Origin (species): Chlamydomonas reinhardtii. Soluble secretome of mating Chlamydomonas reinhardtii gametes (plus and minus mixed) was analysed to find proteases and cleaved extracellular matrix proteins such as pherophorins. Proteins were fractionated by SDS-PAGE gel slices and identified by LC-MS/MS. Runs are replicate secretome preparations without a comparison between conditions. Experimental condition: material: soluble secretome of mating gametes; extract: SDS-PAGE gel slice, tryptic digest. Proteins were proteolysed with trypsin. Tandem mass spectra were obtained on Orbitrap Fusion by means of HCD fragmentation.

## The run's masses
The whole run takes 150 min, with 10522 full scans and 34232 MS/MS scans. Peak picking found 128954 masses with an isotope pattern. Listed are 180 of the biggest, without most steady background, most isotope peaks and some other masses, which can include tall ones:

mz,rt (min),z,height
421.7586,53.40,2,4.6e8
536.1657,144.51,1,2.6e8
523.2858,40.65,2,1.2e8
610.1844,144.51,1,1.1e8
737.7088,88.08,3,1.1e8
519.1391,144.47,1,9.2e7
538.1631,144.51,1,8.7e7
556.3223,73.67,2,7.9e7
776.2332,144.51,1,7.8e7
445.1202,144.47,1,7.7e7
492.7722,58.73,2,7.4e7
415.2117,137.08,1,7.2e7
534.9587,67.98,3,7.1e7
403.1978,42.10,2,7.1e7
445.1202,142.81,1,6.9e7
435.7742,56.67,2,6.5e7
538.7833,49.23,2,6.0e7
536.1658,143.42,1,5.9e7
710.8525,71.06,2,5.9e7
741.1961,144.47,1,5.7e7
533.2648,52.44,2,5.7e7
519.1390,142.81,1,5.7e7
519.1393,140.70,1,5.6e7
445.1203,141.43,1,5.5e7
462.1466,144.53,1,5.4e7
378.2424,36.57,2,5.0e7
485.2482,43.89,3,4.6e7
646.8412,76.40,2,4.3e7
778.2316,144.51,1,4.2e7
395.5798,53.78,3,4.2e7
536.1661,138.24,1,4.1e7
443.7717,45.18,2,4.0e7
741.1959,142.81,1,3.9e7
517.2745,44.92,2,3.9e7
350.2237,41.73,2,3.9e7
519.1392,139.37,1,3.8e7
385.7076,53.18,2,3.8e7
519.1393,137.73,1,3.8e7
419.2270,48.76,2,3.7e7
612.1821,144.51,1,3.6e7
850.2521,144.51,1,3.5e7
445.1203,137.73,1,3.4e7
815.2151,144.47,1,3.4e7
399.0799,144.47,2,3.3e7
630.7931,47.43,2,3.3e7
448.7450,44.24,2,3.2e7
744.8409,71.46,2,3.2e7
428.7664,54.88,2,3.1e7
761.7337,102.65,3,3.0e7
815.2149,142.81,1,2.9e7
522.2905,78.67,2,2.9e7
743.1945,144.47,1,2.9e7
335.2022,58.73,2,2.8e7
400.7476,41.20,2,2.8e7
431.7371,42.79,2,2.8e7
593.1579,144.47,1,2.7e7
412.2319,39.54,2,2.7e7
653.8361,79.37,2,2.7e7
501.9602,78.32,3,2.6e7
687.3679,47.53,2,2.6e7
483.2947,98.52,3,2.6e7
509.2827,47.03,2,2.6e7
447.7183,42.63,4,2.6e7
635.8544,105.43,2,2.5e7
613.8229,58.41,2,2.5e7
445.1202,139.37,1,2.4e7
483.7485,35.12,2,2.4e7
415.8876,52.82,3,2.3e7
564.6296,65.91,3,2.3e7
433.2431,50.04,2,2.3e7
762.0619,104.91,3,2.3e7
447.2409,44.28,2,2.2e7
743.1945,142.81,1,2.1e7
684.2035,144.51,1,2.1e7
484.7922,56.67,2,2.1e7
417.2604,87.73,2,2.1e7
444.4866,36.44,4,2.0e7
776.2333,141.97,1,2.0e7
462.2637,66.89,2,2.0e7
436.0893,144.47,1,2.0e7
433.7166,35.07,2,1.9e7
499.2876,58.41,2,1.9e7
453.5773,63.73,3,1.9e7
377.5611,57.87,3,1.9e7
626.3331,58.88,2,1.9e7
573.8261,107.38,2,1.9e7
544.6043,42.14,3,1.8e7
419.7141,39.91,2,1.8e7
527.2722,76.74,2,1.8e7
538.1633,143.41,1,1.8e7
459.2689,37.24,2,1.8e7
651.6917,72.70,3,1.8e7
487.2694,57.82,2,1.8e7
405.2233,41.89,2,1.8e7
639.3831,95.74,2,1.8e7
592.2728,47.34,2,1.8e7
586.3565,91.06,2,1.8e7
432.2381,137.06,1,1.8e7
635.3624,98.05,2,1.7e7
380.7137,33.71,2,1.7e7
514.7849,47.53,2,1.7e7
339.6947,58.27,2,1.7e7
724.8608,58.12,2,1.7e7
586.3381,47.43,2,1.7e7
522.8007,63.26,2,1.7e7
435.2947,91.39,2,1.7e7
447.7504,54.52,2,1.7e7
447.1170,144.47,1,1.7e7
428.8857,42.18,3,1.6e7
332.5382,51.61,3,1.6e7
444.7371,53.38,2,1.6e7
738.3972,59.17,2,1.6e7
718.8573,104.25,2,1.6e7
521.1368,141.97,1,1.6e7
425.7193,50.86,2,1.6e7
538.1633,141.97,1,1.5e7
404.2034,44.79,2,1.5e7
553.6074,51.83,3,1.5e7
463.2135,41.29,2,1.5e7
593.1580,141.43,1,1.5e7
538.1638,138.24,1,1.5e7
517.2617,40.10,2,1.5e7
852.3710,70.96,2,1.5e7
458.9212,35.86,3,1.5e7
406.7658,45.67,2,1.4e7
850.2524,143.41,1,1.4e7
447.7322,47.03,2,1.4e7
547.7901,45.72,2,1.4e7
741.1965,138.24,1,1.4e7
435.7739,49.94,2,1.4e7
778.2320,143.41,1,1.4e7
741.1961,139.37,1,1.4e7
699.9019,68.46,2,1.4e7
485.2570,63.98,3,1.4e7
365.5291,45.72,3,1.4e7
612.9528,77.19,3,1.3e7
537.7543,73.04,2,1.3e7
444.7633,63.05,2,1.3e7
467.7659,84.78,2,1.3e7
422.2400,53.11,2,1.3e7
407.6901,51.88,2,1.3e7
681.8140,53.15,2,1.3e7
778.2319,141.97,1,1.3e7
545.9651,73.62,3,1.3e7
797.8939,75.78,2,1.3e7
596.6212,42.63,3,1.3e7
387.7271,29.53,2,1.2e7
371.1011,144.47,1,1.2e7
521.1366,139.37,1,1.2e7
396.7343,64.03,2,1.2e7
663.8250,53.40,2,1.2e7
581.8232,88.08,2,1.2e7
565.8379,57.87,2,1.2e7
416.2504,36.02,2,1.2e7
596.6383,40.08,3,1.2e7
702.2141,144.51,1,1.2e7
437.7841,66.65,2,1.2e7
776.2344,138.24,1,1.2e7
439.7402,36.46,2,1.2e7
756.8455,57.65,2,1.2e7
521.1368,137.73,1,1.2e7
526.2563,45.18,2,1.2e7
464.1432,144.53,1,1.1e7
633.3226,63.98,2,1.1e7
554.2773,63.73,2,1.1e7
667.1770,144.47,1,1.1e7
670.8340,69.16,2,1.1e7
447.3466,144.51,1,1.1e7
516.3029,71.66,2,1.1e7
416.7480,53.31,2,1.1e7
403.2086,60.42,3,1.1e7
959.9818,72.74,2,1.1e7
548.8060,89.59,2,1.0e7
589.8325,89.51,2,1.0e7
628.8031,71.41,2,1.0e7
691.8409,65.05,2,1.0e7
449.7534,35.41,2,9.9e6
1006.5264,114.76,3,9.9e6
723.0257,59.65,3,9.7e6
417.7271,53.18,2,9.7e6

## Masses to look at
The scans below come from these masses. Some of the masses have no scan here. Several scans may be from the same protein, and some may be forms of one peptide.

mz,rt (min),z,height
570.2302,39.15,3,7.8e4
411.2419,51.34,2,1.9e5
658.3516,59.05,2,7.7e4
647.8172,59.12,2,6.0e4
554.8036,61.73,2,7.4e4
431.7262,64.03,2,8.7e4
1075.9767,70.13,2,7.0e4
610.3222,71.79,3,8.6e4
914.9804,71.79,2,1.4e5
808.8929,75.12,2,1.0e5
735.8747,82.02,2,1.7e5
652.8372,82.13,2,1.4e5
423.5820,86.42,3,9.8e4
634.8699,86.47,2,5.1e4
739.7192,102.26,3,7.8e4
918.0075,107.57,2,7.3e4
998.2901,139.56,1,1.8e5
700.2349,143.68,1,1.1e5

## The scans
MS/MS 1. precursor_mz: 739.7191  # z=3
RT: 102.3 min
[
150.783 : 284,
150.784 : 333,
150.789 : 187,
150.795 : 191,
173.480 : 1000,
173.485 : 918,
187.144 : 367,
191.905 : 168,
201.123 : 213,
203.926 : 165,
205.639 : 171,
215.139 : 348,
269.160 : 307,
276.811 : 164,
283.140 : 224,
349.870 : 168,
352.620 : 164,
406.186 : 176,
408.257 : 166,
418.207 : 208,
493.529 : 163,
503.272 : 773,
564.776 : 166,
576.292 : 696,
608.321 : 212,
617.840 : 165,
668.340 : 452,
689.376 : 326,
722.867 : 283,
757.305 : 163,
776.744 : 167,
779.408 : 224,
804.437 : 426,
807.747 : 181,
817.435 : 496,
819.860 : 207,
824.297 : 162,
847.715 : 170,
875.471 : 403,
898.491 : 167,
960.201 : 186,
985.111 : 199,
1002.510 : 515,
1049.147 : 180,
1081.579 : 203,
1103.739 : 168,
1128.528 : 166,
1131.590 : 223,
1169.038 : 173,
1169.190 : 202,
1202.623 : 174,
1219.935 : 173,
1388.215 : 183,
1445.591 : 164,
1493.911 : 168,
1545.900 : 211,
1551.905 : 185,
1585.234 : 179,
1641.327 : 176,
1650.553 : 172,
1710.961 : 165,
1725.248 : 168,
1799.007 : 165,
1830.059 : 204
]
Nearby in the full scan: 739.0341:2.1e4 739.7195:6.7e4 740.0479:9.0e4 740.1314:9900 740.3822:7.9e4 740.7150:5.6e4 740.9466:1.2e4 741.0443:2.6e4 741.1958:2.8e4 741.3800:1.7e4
Possible peptides:
* LTPANYIGNAAQQATSLPHHL, 90%
Protein: Adenylosuccinate lyase (CHLRE_13g565450v5, A0A2K3CZ88)
Fragment matches: 503.272 (y4), 668.340 (y19^3), 804.437 (y7), 875.471 (y8), 187.144 (a2), 215.139 (b2), 269.160 (y2), 722.867 (y14^2), 779.408 (y15^2), 283.140 (internal-PAN), 1131.590 (y10), 1202.623 (y11)
Apparently also in the isolation window: TLSIDEM[Oxidation]LPAVSQGAIGIAC[Carbamidomethyl]R, 3+, precursor 740.04. Ions: 406.186 (y3), 576.292 (y5), 689.376 (y6), 817.435 (y8)

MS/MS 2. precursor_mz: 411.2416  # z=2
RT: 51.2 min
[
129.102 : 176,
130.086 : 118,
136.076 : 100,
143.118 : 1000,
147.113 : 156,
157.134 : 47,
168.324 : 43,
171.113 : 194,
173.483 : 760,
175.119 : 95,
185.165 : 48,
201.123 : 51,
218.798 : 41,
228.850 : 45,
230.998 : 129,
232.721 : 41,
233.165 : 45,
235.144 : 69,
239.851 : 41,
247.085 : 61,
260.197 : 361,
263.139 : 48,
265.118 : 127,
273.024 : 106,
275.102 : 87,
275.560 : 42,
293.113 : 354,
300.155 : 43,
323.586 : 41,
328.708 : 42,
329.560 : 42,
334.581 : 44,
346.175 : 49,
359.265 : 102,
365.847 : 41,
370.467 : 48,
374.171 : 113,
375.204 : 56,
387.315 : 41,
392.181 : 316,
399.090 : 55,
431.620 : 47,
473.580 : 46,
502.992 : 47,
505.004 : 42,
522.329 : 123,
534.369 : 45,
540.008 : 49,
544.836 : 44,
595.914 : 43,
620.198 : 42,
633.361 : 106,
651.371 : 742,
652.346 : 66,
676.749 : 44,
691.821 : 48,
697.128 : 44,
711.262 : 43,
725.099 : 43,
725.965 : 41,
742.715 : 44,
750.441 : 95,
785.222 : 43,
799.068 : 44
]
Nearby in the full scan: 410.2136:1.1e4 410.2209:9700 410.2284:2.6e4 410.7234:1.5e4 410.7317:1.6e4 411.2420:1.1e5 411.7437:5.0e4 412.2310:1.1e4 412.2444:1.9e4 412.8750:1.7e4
Possible peptides:
* AVEYVLK, 99%
Protein: Adenylosuccinate lyase (CHLRE_13g565450v5, A0A2K3CZ88)
Fragment matches: 143.118 (a2), 651.371 (y5), 260.197 (y2), 293.113 (internal-EY), 392.181 (internal-VEY), 171.113 (b2), 129.102 (y1-H2O), 147.113 (y1), 265.118 (internal-EY-CO), 522.329 (y4), 130.086 (y1-NH3), 374.171 (internal-VEY-H2O), 633.361 (y5-H2O), 359.265 (y3), 136.076 (immonium Y), 750.441 (y6), 275.102 (internal-EY-H2O), 235.144 (internal-YV-CO), 263.139 (internal-YV), 300.155 (b3)

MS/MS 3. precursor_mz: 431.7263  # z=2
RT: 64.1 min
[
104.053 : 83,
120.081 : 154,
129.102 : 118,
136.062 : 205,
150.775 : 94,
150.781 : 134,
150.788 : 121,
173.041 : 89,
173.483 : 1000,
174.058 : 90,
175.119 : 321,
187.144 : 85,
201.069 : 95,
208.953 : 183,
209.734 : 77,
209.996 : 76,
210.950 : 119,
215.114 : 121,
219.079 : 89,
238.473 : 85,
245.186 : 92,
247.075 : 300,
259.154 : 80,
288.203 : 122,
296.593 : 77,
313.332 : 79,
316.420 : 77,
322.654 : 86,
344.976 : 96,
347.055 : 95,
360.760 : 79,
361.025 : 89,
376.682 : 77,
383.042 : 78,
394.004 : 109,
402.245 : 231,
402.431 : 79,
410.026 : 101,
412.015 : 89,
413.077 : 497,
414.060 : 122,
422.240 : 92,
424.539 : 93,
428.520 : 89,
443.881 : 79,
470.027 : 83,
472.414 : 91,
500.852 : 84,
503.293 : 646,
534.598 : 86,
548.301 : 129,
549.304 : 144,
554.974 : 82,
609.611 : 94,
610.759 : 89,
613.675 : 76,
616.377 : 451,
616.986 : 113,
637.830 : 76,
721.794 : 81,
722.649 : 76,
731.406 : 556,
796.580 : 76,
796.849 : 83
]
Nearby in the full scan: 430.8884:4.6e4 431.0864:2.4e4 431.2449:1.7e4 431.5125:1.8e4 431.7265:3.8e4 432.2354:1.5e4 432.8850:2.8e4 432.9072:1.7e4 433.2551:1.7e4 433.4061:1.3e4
Possible peptides:
* MDLTGLGR, 99%
Protein: Uncharacterized protein (CHLRE_09g405050v5, A0A2K3DCJ3)
Fragment matches: 503.293 (y5), 731.406 (y7), 616.377 (y6), 175.119 (y1), 247.075 (b2), 402.245 (y4), 215.114 (y2-NH3), 219.079 (a2), 104.053 (immonium M)

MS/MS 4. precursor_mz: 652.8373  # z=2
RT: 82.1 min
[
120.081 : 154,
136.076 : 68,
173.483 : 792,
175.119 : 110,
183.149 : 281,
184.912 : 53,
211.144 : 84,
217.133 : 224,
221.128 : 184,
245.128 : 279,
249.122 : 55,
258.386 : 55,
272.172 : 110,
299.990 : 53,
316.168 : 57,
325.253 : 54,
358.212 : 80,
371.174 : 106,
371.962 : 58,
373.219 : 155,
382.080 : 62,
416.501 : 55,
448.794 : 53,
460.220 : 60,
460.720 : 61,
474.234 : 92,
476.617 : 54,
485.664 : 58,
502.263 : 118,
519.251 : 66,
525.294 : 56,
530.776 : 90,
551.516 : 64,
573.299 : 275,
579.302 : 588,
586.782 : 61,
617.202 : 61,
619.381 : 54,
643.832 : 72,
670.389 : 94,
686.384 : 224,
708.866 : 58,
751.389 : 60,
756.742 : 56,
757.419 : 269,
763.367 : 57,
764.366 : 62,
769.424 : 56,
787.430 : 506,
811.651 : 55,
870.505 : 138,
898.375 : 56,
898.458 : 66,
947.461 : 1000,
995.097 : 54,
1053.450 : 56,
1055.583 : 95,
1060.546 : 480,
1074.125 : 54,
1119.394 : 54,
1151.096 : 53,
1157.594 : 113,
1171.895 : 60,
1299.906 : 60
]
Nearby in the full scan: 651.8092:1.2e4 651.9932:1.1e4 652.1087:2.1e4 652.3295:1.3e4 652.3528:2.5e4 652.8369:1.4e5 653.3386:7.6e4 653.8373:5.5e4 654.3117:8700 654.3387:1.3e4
Possible peptides:
* FPLC[Carbamidomethyl]TLAETPR, 99%
Protein: NEDD8-activating enzyme E1 catalytic subunit (CHLRE_12g491500v5, A0A2K3D239)
Fragment matches: 947.461 (y8), 579.302 (y10^2), 787.430 (y7), 1060.546 (y9), 183.149 (internal-PL-CO), 245.128 (b2), 573.299 (y5), 217.133 (a2), 686.384 (y6), 373.219 (y3), 120.081 (immonium F), 502.263 (y4), 1157.594 (y10), 175.119 (y1), 272.172 (y2), 371.174 (internal-PLC[Carbamidomethyl]), 474.234 (y8^2), 530.776 (y9^2), 211.144 (internal-PL), 358.212 (b3), 643.832 (parent-H2O^2), 769.424 (y7-H2O)

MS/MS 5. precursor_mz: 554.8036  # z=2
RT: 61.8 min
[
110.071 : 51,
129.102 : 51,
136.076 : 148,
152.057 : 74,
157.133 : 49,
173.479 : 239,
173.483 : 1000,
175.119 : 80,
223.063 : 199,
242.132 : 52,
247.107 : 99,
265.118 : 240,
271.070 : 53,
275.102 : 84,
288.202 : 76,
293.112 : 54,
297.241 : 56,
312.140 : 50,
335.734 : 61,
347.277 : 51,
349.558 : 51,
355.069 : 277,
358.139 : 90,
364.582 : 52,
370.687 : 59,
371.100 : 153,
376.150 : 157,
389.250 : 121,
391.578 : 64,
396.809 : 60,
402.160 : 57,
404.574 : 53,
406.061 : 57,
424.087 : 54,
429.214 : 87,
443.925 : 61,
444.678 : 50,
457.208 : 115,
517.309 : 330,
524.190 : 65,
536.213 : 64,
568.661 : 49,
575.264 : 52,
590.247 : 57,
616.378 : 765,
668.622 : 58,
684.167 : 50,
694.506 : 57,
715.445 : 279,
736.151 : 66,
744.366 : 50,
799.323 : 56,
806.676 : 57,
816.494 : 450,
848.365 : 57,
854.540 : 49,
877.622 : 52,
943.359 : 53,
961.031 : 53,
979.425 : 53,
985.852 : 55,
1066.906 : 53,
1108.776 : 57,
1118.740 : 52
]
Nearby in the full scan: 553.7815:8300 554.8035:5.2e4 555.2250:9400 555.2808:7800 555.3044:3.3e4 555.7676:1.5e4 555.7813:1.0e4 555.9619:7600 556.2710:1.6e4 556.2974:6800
Possible peptides:
* EYTVVQTLR, 99%
Protein: Uncharacterized protein (CHLRE_02g113950v5, A0A2K3E364)
Fragment matches: 616.378 (y5), 816.494 (y7), 517.309 (y4), 715.445 (y6), 265.118 (a2), 376.150 (b3-H2O), 136.076 (immonium Y), 389.250 (y3), 275.102 (b2-H2O), 175.119 (y1), 288.202 (y2), 293.112 (b2)

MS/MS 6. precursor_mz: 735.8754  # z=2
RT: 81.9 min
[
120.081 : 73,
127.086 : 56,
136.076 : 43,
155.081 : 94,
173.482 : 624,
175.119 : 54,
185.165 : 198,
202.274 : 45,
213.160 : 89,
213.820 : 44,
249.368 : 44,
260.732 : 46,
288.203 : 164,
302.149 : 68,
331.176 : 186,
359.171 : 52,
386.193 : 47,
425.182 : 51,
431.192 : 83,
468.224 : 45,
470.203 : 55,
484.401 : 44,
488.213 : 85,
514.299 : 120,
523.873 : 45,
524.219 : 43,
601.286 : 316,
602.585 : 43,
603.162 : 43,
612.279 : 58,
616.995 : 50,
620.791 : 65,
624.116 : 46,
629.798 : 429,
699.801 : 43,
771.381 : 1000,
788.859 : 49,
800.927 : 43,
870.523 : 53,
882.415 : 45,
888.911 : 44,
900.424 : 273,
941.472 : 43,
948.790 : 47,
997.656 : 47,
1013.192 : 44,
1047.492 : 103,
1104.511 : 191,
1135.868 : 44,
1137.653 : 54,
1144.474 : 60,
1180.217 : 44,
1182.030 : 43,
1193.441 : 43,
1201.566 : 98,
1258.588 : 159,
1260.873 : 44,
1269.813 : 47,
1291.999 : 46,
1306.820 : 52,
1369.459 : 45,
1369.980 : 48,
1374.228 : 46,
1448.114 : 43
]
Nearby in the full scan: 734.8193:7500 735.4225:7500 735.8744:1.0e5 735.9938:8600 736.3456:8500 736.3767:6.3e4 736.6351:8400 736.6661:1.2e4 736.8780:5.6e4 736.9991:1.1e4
Possible peptides:
* LVGPGFEPC[Carbamidomethyl]PELR, 99%
Protein: NEDD8-activating enzyme E1 catalytic subunit (CHLRE_12g491500v5, A0A2K3D239)
Fragment matches: 771.381 (y6), 629.798 (y11^2), 601.286 (y10^2), 900.424 (y7), 185.165 (a2), 1104.511 (y9), 288.203 (y2), 1258.588 (y11), 514.299 (y4), 1047.492 (y8), 1201.566 (y10), 155.081 (internal-GP), 213.160 (b2), 431.192 (internal-PGFE), 120.081 (immonium F), 302.149 (internal-PGF), 620.791 (y11-H2O^2), 127.086 (internal-GP-CO), 175.119 (y1), 359.171 (internal-GPGF), 386.193 (y6^2), 882.415 (y7-H2O)

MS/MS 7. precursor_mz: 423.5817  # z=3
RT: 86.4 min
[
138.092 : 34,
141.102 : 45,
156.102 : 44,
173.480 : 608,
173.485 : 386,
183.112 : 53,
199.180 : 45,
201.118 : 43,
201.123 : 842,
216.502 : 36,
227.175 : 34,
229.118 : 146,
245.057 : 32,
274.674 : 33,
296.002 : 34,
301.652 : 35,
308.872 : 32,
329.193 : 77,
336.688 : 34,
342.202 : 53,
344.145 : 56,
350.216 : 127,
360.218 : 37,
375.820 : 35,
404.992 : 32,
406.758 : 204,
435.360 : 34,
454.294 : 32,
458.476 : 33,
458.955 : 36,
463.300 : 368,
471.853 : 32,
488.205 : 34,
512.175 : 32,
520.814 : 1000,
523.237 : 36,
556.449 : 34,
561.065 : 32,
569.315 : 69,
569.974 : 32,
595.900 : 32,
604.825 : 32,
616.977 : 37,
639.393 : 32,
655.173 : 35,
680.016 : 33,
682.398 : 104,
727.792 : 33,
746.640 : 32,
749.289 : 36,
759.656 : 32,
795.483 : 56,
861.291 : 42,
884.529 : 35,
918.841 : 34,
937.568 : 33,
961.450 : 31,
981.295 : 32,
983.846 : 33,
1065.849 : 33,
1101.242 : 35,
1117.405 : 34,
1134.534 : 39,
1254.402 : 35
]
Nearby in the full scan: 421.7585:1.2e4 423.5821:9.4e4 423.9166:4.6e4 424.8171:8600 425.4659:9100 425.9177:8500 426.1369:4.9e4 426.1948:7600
Possible peptides:
* DLDLLLTRPGR, 99%
Protein: NEDD8-activating enzyme E1 catalytic subunit (CHLRE_12g491500v5, A0A2K3D239)
Fragment matches: 520.814 (y9^2), 201.123 (a2), 463.300 (y8^2), 406.758 (y7^2), 229.118 (b2), 350.216 (y6^2), 682.398 (y6-NH3), 329.193 (y3), 569.315 (y5-NH3), 795.483 (y7-NH3), 344.145 (b3), 342.202 (internal-LDL), 199.180 (internal-LL-CO), 227.175 (internal-LL), 454.294 (y8-H2O^2)

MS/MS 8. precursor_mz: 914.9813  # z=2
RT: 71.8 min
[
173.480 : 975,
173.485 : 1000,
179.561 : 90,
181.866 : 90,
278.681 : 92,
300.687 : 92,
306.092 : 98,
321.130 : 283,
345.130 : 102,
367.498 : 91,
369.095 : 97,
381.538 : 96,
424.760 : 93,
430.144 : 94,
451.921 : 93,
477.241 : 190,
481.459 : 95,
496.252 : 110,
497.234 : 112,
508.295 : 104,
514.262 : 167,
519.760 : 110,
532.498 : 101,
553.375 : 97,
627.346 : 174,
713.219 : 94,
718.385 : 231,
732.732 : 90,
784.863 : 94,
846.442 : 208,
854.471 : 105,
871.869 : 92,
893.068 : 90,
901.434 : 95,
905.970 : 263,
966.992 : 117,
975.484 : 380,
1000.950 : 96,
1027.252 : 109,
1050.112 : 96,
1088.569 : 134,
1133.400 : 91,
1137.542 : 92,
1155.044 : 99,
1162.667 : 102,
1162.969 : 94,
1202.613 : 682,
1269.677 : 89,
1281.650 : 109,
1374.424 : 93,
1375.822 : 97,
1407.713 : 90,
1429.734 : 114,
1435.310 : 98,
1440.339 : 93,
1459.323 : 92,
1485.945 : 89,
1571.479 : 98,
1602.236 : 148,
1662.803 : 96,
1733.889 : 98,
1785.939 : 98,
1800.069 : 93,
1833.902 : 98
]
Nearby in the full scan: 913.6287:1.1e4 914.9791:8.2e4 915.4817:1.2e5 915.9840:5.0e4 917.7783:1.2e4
Possible peptides:
* LGTQNINIEQQINTSR, 99%
Protein: Phosphoglycerate dehydrogenase (CHLRE_07g344400v5, A0A2K3DKV5)
Fragment matches: 1202.613 (y10), 975.484 (y8), 905.970 (parent-H2O^2), 718.385 (y6), 846.442 (y7), 477.241 (y4), 627.346 (b6), 514.262 (b5), 1088.569 (y9), 1429.734 (y12), 497.234 (b5-NH3), 496.252 (b5-H2O), 854.471 (b8)

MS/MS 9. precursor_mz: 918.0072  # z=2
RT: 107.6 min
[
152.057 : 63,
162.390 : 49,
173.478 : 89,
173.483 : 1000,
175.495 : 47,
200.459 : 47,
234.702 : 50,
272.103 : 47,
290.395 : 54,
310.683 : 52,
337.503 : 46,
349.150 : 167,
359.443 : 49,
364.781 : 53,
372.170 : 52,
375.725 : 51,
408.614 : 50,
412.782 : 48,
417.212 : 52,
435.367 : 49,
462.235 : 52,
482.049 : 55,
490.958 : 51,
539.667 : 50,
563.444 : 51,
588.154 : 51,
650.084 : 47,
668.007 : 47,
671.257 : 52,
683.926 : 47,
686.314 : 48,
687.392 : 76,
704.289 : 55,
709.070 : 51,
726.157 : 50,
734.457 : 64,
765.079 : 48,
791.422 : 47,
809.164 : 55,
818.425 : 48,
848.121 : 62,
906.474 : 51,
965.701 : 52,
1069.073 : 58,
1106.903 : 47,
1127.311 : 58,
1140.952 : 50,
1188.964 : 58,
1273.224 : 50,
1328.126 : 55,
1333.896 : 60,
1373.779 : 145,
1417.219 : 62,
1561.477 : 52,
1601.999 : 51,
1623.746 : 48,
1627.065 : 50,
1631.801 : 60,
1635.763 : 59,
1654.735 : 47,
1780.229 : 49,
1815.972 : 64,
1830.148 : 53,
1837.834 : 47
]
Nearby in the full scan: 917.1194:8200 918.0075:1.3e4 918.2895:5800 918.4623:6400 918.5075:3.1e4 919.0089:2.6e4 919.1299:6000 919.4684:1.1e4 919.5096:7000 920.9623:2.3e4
Possible peptides:
* QYGIPGVTFQLTQGVVK, 60%
Protein: NEDD8-activating enzyme E1 catalytic subunit (CHLRE_12g491500v5, A0A2K3D239), if the peptide is right
Fragment matches: 349.150 (b3), 1373.779 (y13), 687.392 (y13^2), 462.235 (b4)

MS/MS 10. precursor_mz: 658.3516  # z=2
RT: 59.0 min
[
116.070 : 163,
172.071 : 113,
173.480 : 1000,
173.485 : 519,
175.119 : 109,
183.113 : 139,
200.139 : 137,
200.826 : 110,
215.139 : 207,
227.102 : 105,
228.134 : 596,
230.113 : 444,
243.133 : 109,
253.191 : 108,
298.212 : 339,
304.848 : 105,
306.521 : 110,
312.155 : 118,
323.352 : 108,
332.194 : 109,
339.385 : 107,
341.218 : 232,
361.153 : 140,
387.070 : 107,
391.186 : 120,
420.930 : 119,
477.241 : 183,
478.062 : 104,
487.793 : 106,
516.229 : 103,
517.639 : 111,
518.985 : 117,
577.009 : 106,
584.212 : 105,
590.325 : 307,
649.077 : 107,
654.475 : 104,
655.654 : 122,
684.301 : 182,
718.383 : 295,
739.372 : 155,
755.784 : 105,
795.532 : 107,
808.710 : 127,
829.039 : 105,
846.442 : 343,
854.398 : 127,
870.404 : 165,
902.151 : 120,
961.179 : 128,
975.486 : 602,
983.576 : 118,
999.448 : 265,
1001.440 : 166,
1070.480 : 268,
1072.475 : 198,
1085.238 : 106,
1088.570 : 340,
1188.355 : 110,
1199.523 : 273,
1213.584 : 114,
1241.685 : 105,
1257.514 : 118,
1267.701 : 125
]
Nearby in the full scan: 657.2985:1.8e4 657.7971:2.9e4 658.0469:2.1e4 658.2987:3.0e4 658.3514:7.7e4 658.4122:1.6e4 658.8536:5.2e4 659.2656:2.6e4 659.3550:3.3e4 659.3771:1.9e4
Relative to scan 8, the neutral mass is about 513.26 Da lighter. The peaks in common include scan 8's y4, y6, y7, y8 and y9. Moved by the same mass: that scan's b8 to 341.218 (b3 here).
Possible peptides:
* INIEQQINTSR, 99%
Protein: Phosphoglycerate dehydrogenase (CHLRE_07g344400v5, A0A2K3DKV5)
Fragment matches: 975.486 (y8), 228.134 (b2), 846.442 (y7), 1088.570 (y9), 590.325 (y5), 718.383 (y6), 341.218 (b3), 477.241 (y4), 200.139 (a2), 175.119 (y1)

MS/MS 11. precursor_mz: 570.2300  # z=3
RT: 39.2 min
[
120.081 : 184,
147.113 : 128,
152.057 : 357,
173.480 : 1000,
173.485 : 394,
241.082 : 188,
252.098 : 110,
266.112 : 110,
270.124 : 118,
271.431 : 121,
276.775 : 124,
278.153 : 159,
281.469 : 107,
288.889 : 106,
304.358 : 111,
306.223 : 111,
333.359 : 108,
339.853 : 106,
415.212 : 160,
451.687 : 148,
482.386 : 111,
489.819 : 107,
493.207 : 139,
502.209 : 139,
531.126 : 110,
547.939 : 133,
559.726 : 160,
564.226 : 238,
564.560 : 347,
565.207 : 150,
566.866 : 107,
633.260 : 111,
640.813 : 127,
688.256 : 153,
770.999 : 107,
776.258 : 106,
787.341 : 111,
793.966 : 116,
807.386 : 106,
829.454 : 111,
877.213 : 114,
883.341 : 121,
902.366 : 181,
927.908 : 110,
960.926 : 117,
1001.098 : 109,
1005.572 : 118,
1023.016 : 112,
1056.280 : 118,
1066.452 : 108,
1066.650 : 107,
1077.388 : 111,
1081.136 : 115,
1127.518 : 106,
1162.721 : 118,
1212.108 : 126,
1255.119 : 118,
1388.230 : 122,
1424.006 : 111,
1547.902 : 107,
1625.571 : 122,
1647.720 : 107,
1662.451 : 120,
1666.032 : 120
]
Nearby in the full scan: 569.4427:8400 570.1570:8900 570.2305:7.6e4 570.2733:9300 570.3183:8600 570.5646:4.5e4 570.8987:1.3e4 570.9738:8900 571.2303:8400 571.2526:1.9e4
Possible peptides:
* QGEEFDTDNEEHMK, 99%
Protein: NEDD8-activating enzyme E1 catalytic subunit (CHLRE_12g491500v5, A0A2K3D239)
Fragment matches: 564.560 (parent-NH3^3), 564.226 (parent-H2O^3), 120.081 (immonium F), 902.366 (y7), 415.212 (y3), 559.726 (y9^2), 278.153 (y2), 688.256 (b6-H2O), 451.687 (y7^2), 502.209 (y8^2), 493.207 (y8-H2O^2), 147.113 (y1), 787.341 (y6), 633.260 (y10^2)

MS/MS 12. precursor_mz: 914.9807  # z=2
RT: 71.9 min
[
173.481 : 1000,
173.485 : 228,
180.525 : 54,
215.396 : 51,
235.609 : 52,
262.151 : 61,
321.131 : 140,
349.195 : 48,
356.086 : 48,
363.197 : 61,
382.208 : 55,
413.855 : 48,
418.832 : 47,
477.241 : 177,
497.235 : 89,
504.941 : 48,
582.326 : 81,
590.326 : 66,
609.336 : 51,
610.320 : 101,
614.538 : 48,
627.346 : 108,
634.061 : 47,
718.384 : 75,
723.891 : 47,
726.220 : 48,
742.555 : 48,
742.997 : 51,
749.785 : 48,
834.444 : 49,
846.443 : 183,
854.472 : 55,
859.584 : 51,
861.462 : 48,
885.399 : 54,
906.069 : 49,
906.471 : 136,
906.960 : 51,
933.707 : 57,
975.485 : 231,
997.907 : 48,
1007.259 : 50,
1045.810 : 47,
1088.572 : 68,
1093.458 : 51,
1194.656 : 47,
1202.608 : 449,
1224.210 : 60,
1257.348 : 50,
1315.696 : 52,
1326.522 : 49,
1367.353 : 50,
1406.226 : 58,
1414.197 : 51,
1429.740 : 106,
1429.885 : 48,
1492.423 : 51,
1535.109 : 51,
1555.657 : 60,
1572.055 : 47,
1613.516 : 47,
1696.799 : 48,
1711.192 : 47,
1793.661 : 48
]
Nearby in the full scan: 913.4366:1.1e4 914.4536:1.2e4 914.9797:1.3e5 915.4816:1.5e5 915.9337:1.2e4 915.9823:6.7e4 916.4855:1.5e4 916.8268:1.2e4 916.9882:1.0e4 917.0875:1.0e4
The same precursor as scan 8 and at about the same time. Shared peaks include scan 8's b8, y4, y6, y7, y8, y9, y10 and y12.
Possible peptides:
* LGTQNINIEQQINTSR, 99%
Protein: Phosphoglycerate dehydrogenase (CHLRE_07g344400v5, A0A2K3DKV5)
Fragment matches: 1202.608 (y10), 975.485 (y8), 846.443 (y7), 477.241 (y4), 906.471 (parent-NH3^2), 627.346 (b6), 1429.740 (y12), 610.320 (b6-NH3), 497.235 (b5-NH3), 718.384 (y6), 1088.572 (y9), 590.326 (y5), 363.197 (y3), 262.151 (y2), 854.472 (b8), 382.208 (b4-H2O), 1315.696 (y11), 609.336 (b6-H2O)

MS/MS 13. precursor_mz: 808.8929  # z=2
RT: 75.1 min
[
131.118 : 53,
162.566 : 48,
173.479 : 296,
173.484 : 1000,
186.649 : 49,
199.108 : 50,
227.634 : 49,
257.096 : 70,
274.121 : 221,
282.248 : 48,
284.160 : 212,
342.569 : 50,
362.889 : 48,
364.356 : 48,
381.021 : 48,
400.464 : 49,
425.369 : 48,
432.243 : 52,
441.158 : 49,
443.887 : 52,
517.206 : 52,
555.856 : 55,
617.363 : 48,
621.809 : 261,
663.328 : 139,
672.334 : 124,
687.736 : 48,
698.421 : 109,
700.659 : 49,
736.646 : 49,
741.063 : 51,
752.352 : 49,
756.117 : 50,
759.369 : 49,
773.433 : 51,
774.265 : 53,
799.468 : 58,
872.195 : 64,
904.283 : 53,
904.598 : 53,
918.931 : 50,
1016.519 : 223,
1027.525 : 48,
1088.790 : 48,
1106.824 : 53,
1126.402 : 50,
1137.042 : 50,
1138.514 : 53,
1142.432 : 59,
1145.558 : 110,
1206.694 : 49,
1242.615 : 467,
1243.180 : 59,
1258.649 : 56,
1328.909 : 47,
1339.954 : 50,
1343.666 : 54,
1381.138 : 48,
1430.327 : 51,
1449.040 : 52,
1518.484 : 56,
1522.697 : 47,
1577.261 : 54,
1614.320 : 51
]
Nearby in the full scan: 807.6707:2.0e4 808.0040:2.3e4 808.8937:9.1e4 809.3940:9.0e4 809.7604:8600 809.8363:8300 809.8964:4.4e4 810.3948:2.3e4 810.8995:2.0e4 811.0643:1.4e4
Possible peptides:
* LC[Carbamidomethyl]TPEGC[Carbamidomethyl]TPEIALR, 99%
Protein: Adenylosuccinate lyase (CHLRE_13g565450v5, A0A2K3CZ88)
Fragment matches: 1242.615 (y11), 621.809 (y11^2), 1016.519 (y9), 274.121 (b2), 663.328 (y12-H2O^2), 672.334 (y12^2), 1145.558 (y10), 698.421 (y6), 799.468 (y7), 1343.666 (y12), 752.352 (y13^2)

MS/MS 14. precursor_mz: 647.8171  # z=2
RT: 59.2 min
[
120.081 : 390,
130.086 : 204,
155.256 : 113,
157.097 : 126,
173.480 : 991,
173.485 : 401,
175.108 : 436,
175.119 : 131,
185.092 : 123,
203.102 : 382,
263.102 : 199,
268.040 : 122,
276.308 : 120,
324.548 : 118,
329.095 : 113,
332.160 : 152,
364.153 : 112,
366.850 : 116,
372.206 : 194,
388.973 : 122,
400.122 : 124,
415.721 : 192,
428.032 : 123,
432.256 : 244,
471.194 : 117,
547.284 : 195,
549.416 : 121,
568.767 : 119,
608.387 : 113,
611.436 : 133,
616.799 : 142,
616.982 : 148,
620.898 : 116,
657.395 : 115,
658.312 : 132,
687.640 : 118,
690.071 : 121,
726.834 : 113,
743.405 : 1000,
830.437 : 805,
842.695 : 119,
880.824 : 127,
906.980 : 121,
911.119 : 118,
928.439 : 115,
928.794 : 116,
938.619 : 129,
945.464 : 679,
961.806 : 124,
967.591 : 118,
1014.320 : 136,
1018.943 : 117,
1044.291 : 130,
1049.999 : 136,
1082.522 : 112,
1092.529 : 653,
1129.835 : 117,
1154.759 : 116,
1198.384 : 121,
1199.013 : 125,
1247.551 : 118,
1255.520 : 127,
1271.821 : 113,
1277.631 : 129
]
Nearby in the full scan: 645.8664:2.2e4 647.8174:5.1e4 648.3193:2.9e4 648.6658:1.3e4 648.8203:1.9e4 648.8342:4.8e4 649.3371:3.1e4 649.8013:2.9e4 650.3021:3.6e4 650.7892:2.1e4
Possible peptides:
* TTFDSPVDTGVR, 99%
Protein: Uncharacterized protein (CHLRE_02g113950v5, A0A2K3E364)
Fragment matches: 743.405 (y7), 830.437 (y8), 945.464 (y9), 1092.529 (y10), 175.108 (a2), 120.081 (immonium F), 203.102 (b2), 432.256 (y4), 263.102 (internal-FD), 547.284 (y5), 372.206 (y7^2), 415.721 (y8^2), 332.160 (b3-H2O), 175.119 (y1), 157.097 (internal-GV), 185.092 (b2-H2O), 928.439 (y9-NH3), 364.153 (internal-TFD)

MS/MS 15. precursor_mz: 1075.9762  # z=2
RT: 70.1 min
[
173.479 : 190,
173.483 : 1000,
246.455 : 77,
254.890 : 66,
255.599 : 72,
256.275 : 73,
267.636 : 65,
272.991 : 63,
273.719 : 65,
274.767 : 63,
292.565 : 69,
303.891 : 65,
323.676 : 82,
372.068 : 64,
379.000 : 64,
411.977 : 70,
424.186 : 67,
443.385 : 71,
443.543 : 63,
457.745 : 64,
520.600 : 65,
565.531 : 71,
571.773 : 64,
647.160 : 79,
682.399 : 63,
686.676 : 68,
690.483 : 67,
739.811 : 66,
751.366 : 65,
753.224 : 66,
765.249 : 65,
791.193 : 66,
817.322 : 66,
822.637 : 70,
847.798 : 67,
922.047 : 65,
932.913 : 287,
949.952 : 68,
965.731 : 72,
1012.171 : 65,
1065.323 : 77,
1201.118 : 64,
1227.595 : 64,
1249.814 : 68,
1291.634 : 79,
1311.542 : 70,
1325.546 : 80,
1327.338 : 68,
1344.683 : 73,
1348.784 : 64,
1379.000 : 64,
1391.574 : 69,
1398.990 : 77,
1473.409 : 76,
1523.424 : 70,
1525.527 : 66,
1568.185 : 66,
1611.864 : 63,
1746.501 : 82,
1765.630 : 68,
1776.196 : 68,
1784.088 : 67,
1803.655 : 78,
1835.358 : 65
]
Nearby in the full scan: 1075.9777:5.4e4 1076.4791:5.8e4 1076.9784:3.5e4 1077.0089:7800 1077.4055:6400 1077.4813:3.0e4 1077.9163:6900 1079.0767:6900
Possible peptides: unidentified

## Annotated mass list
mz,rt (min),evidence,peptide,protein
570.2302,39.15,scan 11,QGEEFDTDNEEHMK,NEDD8-activating enzyme E1 catalytic subunit (A0A2K3D239)
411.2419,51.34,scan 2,AVEYVLK,Adenylosuccinate lyase (A0A2K3CZ88)
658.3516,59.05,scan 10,INIEQQINTSR,Phosphoglycerate dehydrogenase (A0A2K3DKV5)
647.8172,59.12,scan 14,TTFDSPVDTGVR,Uncharacterized protein (A0A2K3E364)
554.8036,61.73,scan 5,EYTVVQTLR,Uncharacterized protein (A0A2K3E364)
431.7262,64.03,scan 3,MDLTGLGR,Uncharacterized protein (A0A2K3DCJ3)
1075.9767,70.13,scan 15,unassigned,-
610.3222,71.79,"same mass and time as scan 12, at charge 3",LGTQNINIEQQINTSR,Phosphoglycerate dehydrogenase (A0A2K3DKV5)
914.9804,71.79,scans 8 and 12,LGTQNINIEQQINTSR,Phosphoglycerate dehydrogenase (A0A2K3DKV5)
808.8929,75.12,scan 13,LC[Carbamidomethyl]TPEGC[Carbamidomethyl]TPEIALR,Adenylosuccinate lyase (A0A2K3CZ88)
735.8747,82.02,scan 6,LVGPGFEPC[Carbamidomethyl]PELR,NEDD8-activating enzyme E1 catalytic subunit (A0A2K3D239)
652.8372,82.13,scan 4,FPLC[Carbamidomethyl]TLAETPR,NEDD8-activating enzyme E1 catalytic subunit (A0A2K3D239)
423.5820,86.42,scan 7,DLDLLLTRPGR,NEDD8-activating enzyme E1 catalytic subunit (A0A2K3D239)
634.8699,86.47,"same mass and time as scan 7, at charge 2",DLDLLLTRPGR,NEDD8-activating enzyme E1 catalytic subunit (A0A2K3D239)
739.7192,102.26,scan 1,LTPANYIGNAAQQATSLPHHL,Adenylosuccinate lyase (A0A2K3CZ88)
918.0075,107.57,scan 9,QYGIPGVTFQLTQGVVK (uncertain),"NEDD8-activating enzyme E1 catalytic subunit (A0A2K3D239), if the peptide is right"
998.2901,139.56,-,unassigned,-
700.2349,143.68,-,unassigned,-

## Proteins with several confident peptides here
- Scans 1, 2 and 13: 3 peptides of Adenylosuccinate lyase (CHLRE_13g565450v5, A0A2K3CZ88). These scans cover residues 131-144, 158-164 and 503-523 of its 523 residues.
- Scans 4, 6, 7 and 11: 4 peptides of NEDD8-activating enzyme E1 catalytic subunit (CHLRE_12g491500v5, A0A2K3D239). These scans cover residues 9-32, 205-215 and 234-247 of its 434 residues. Scan 9 may belong here too.
- Scans 5 and 14: 2 peptides of Uncharacterized protein (CHLRE_02g113950v5, A0A2K3E364). These scans cover residues 75-83 and 130-141 of its 439 residues.
- Scans 8, 10 and 12: 2 peptides of Phosphoglycerate dehydrogenase (CHLRE_07g344400v5, A0A2K3DKV5). These scans cover residues 435-450 of its 509 residues.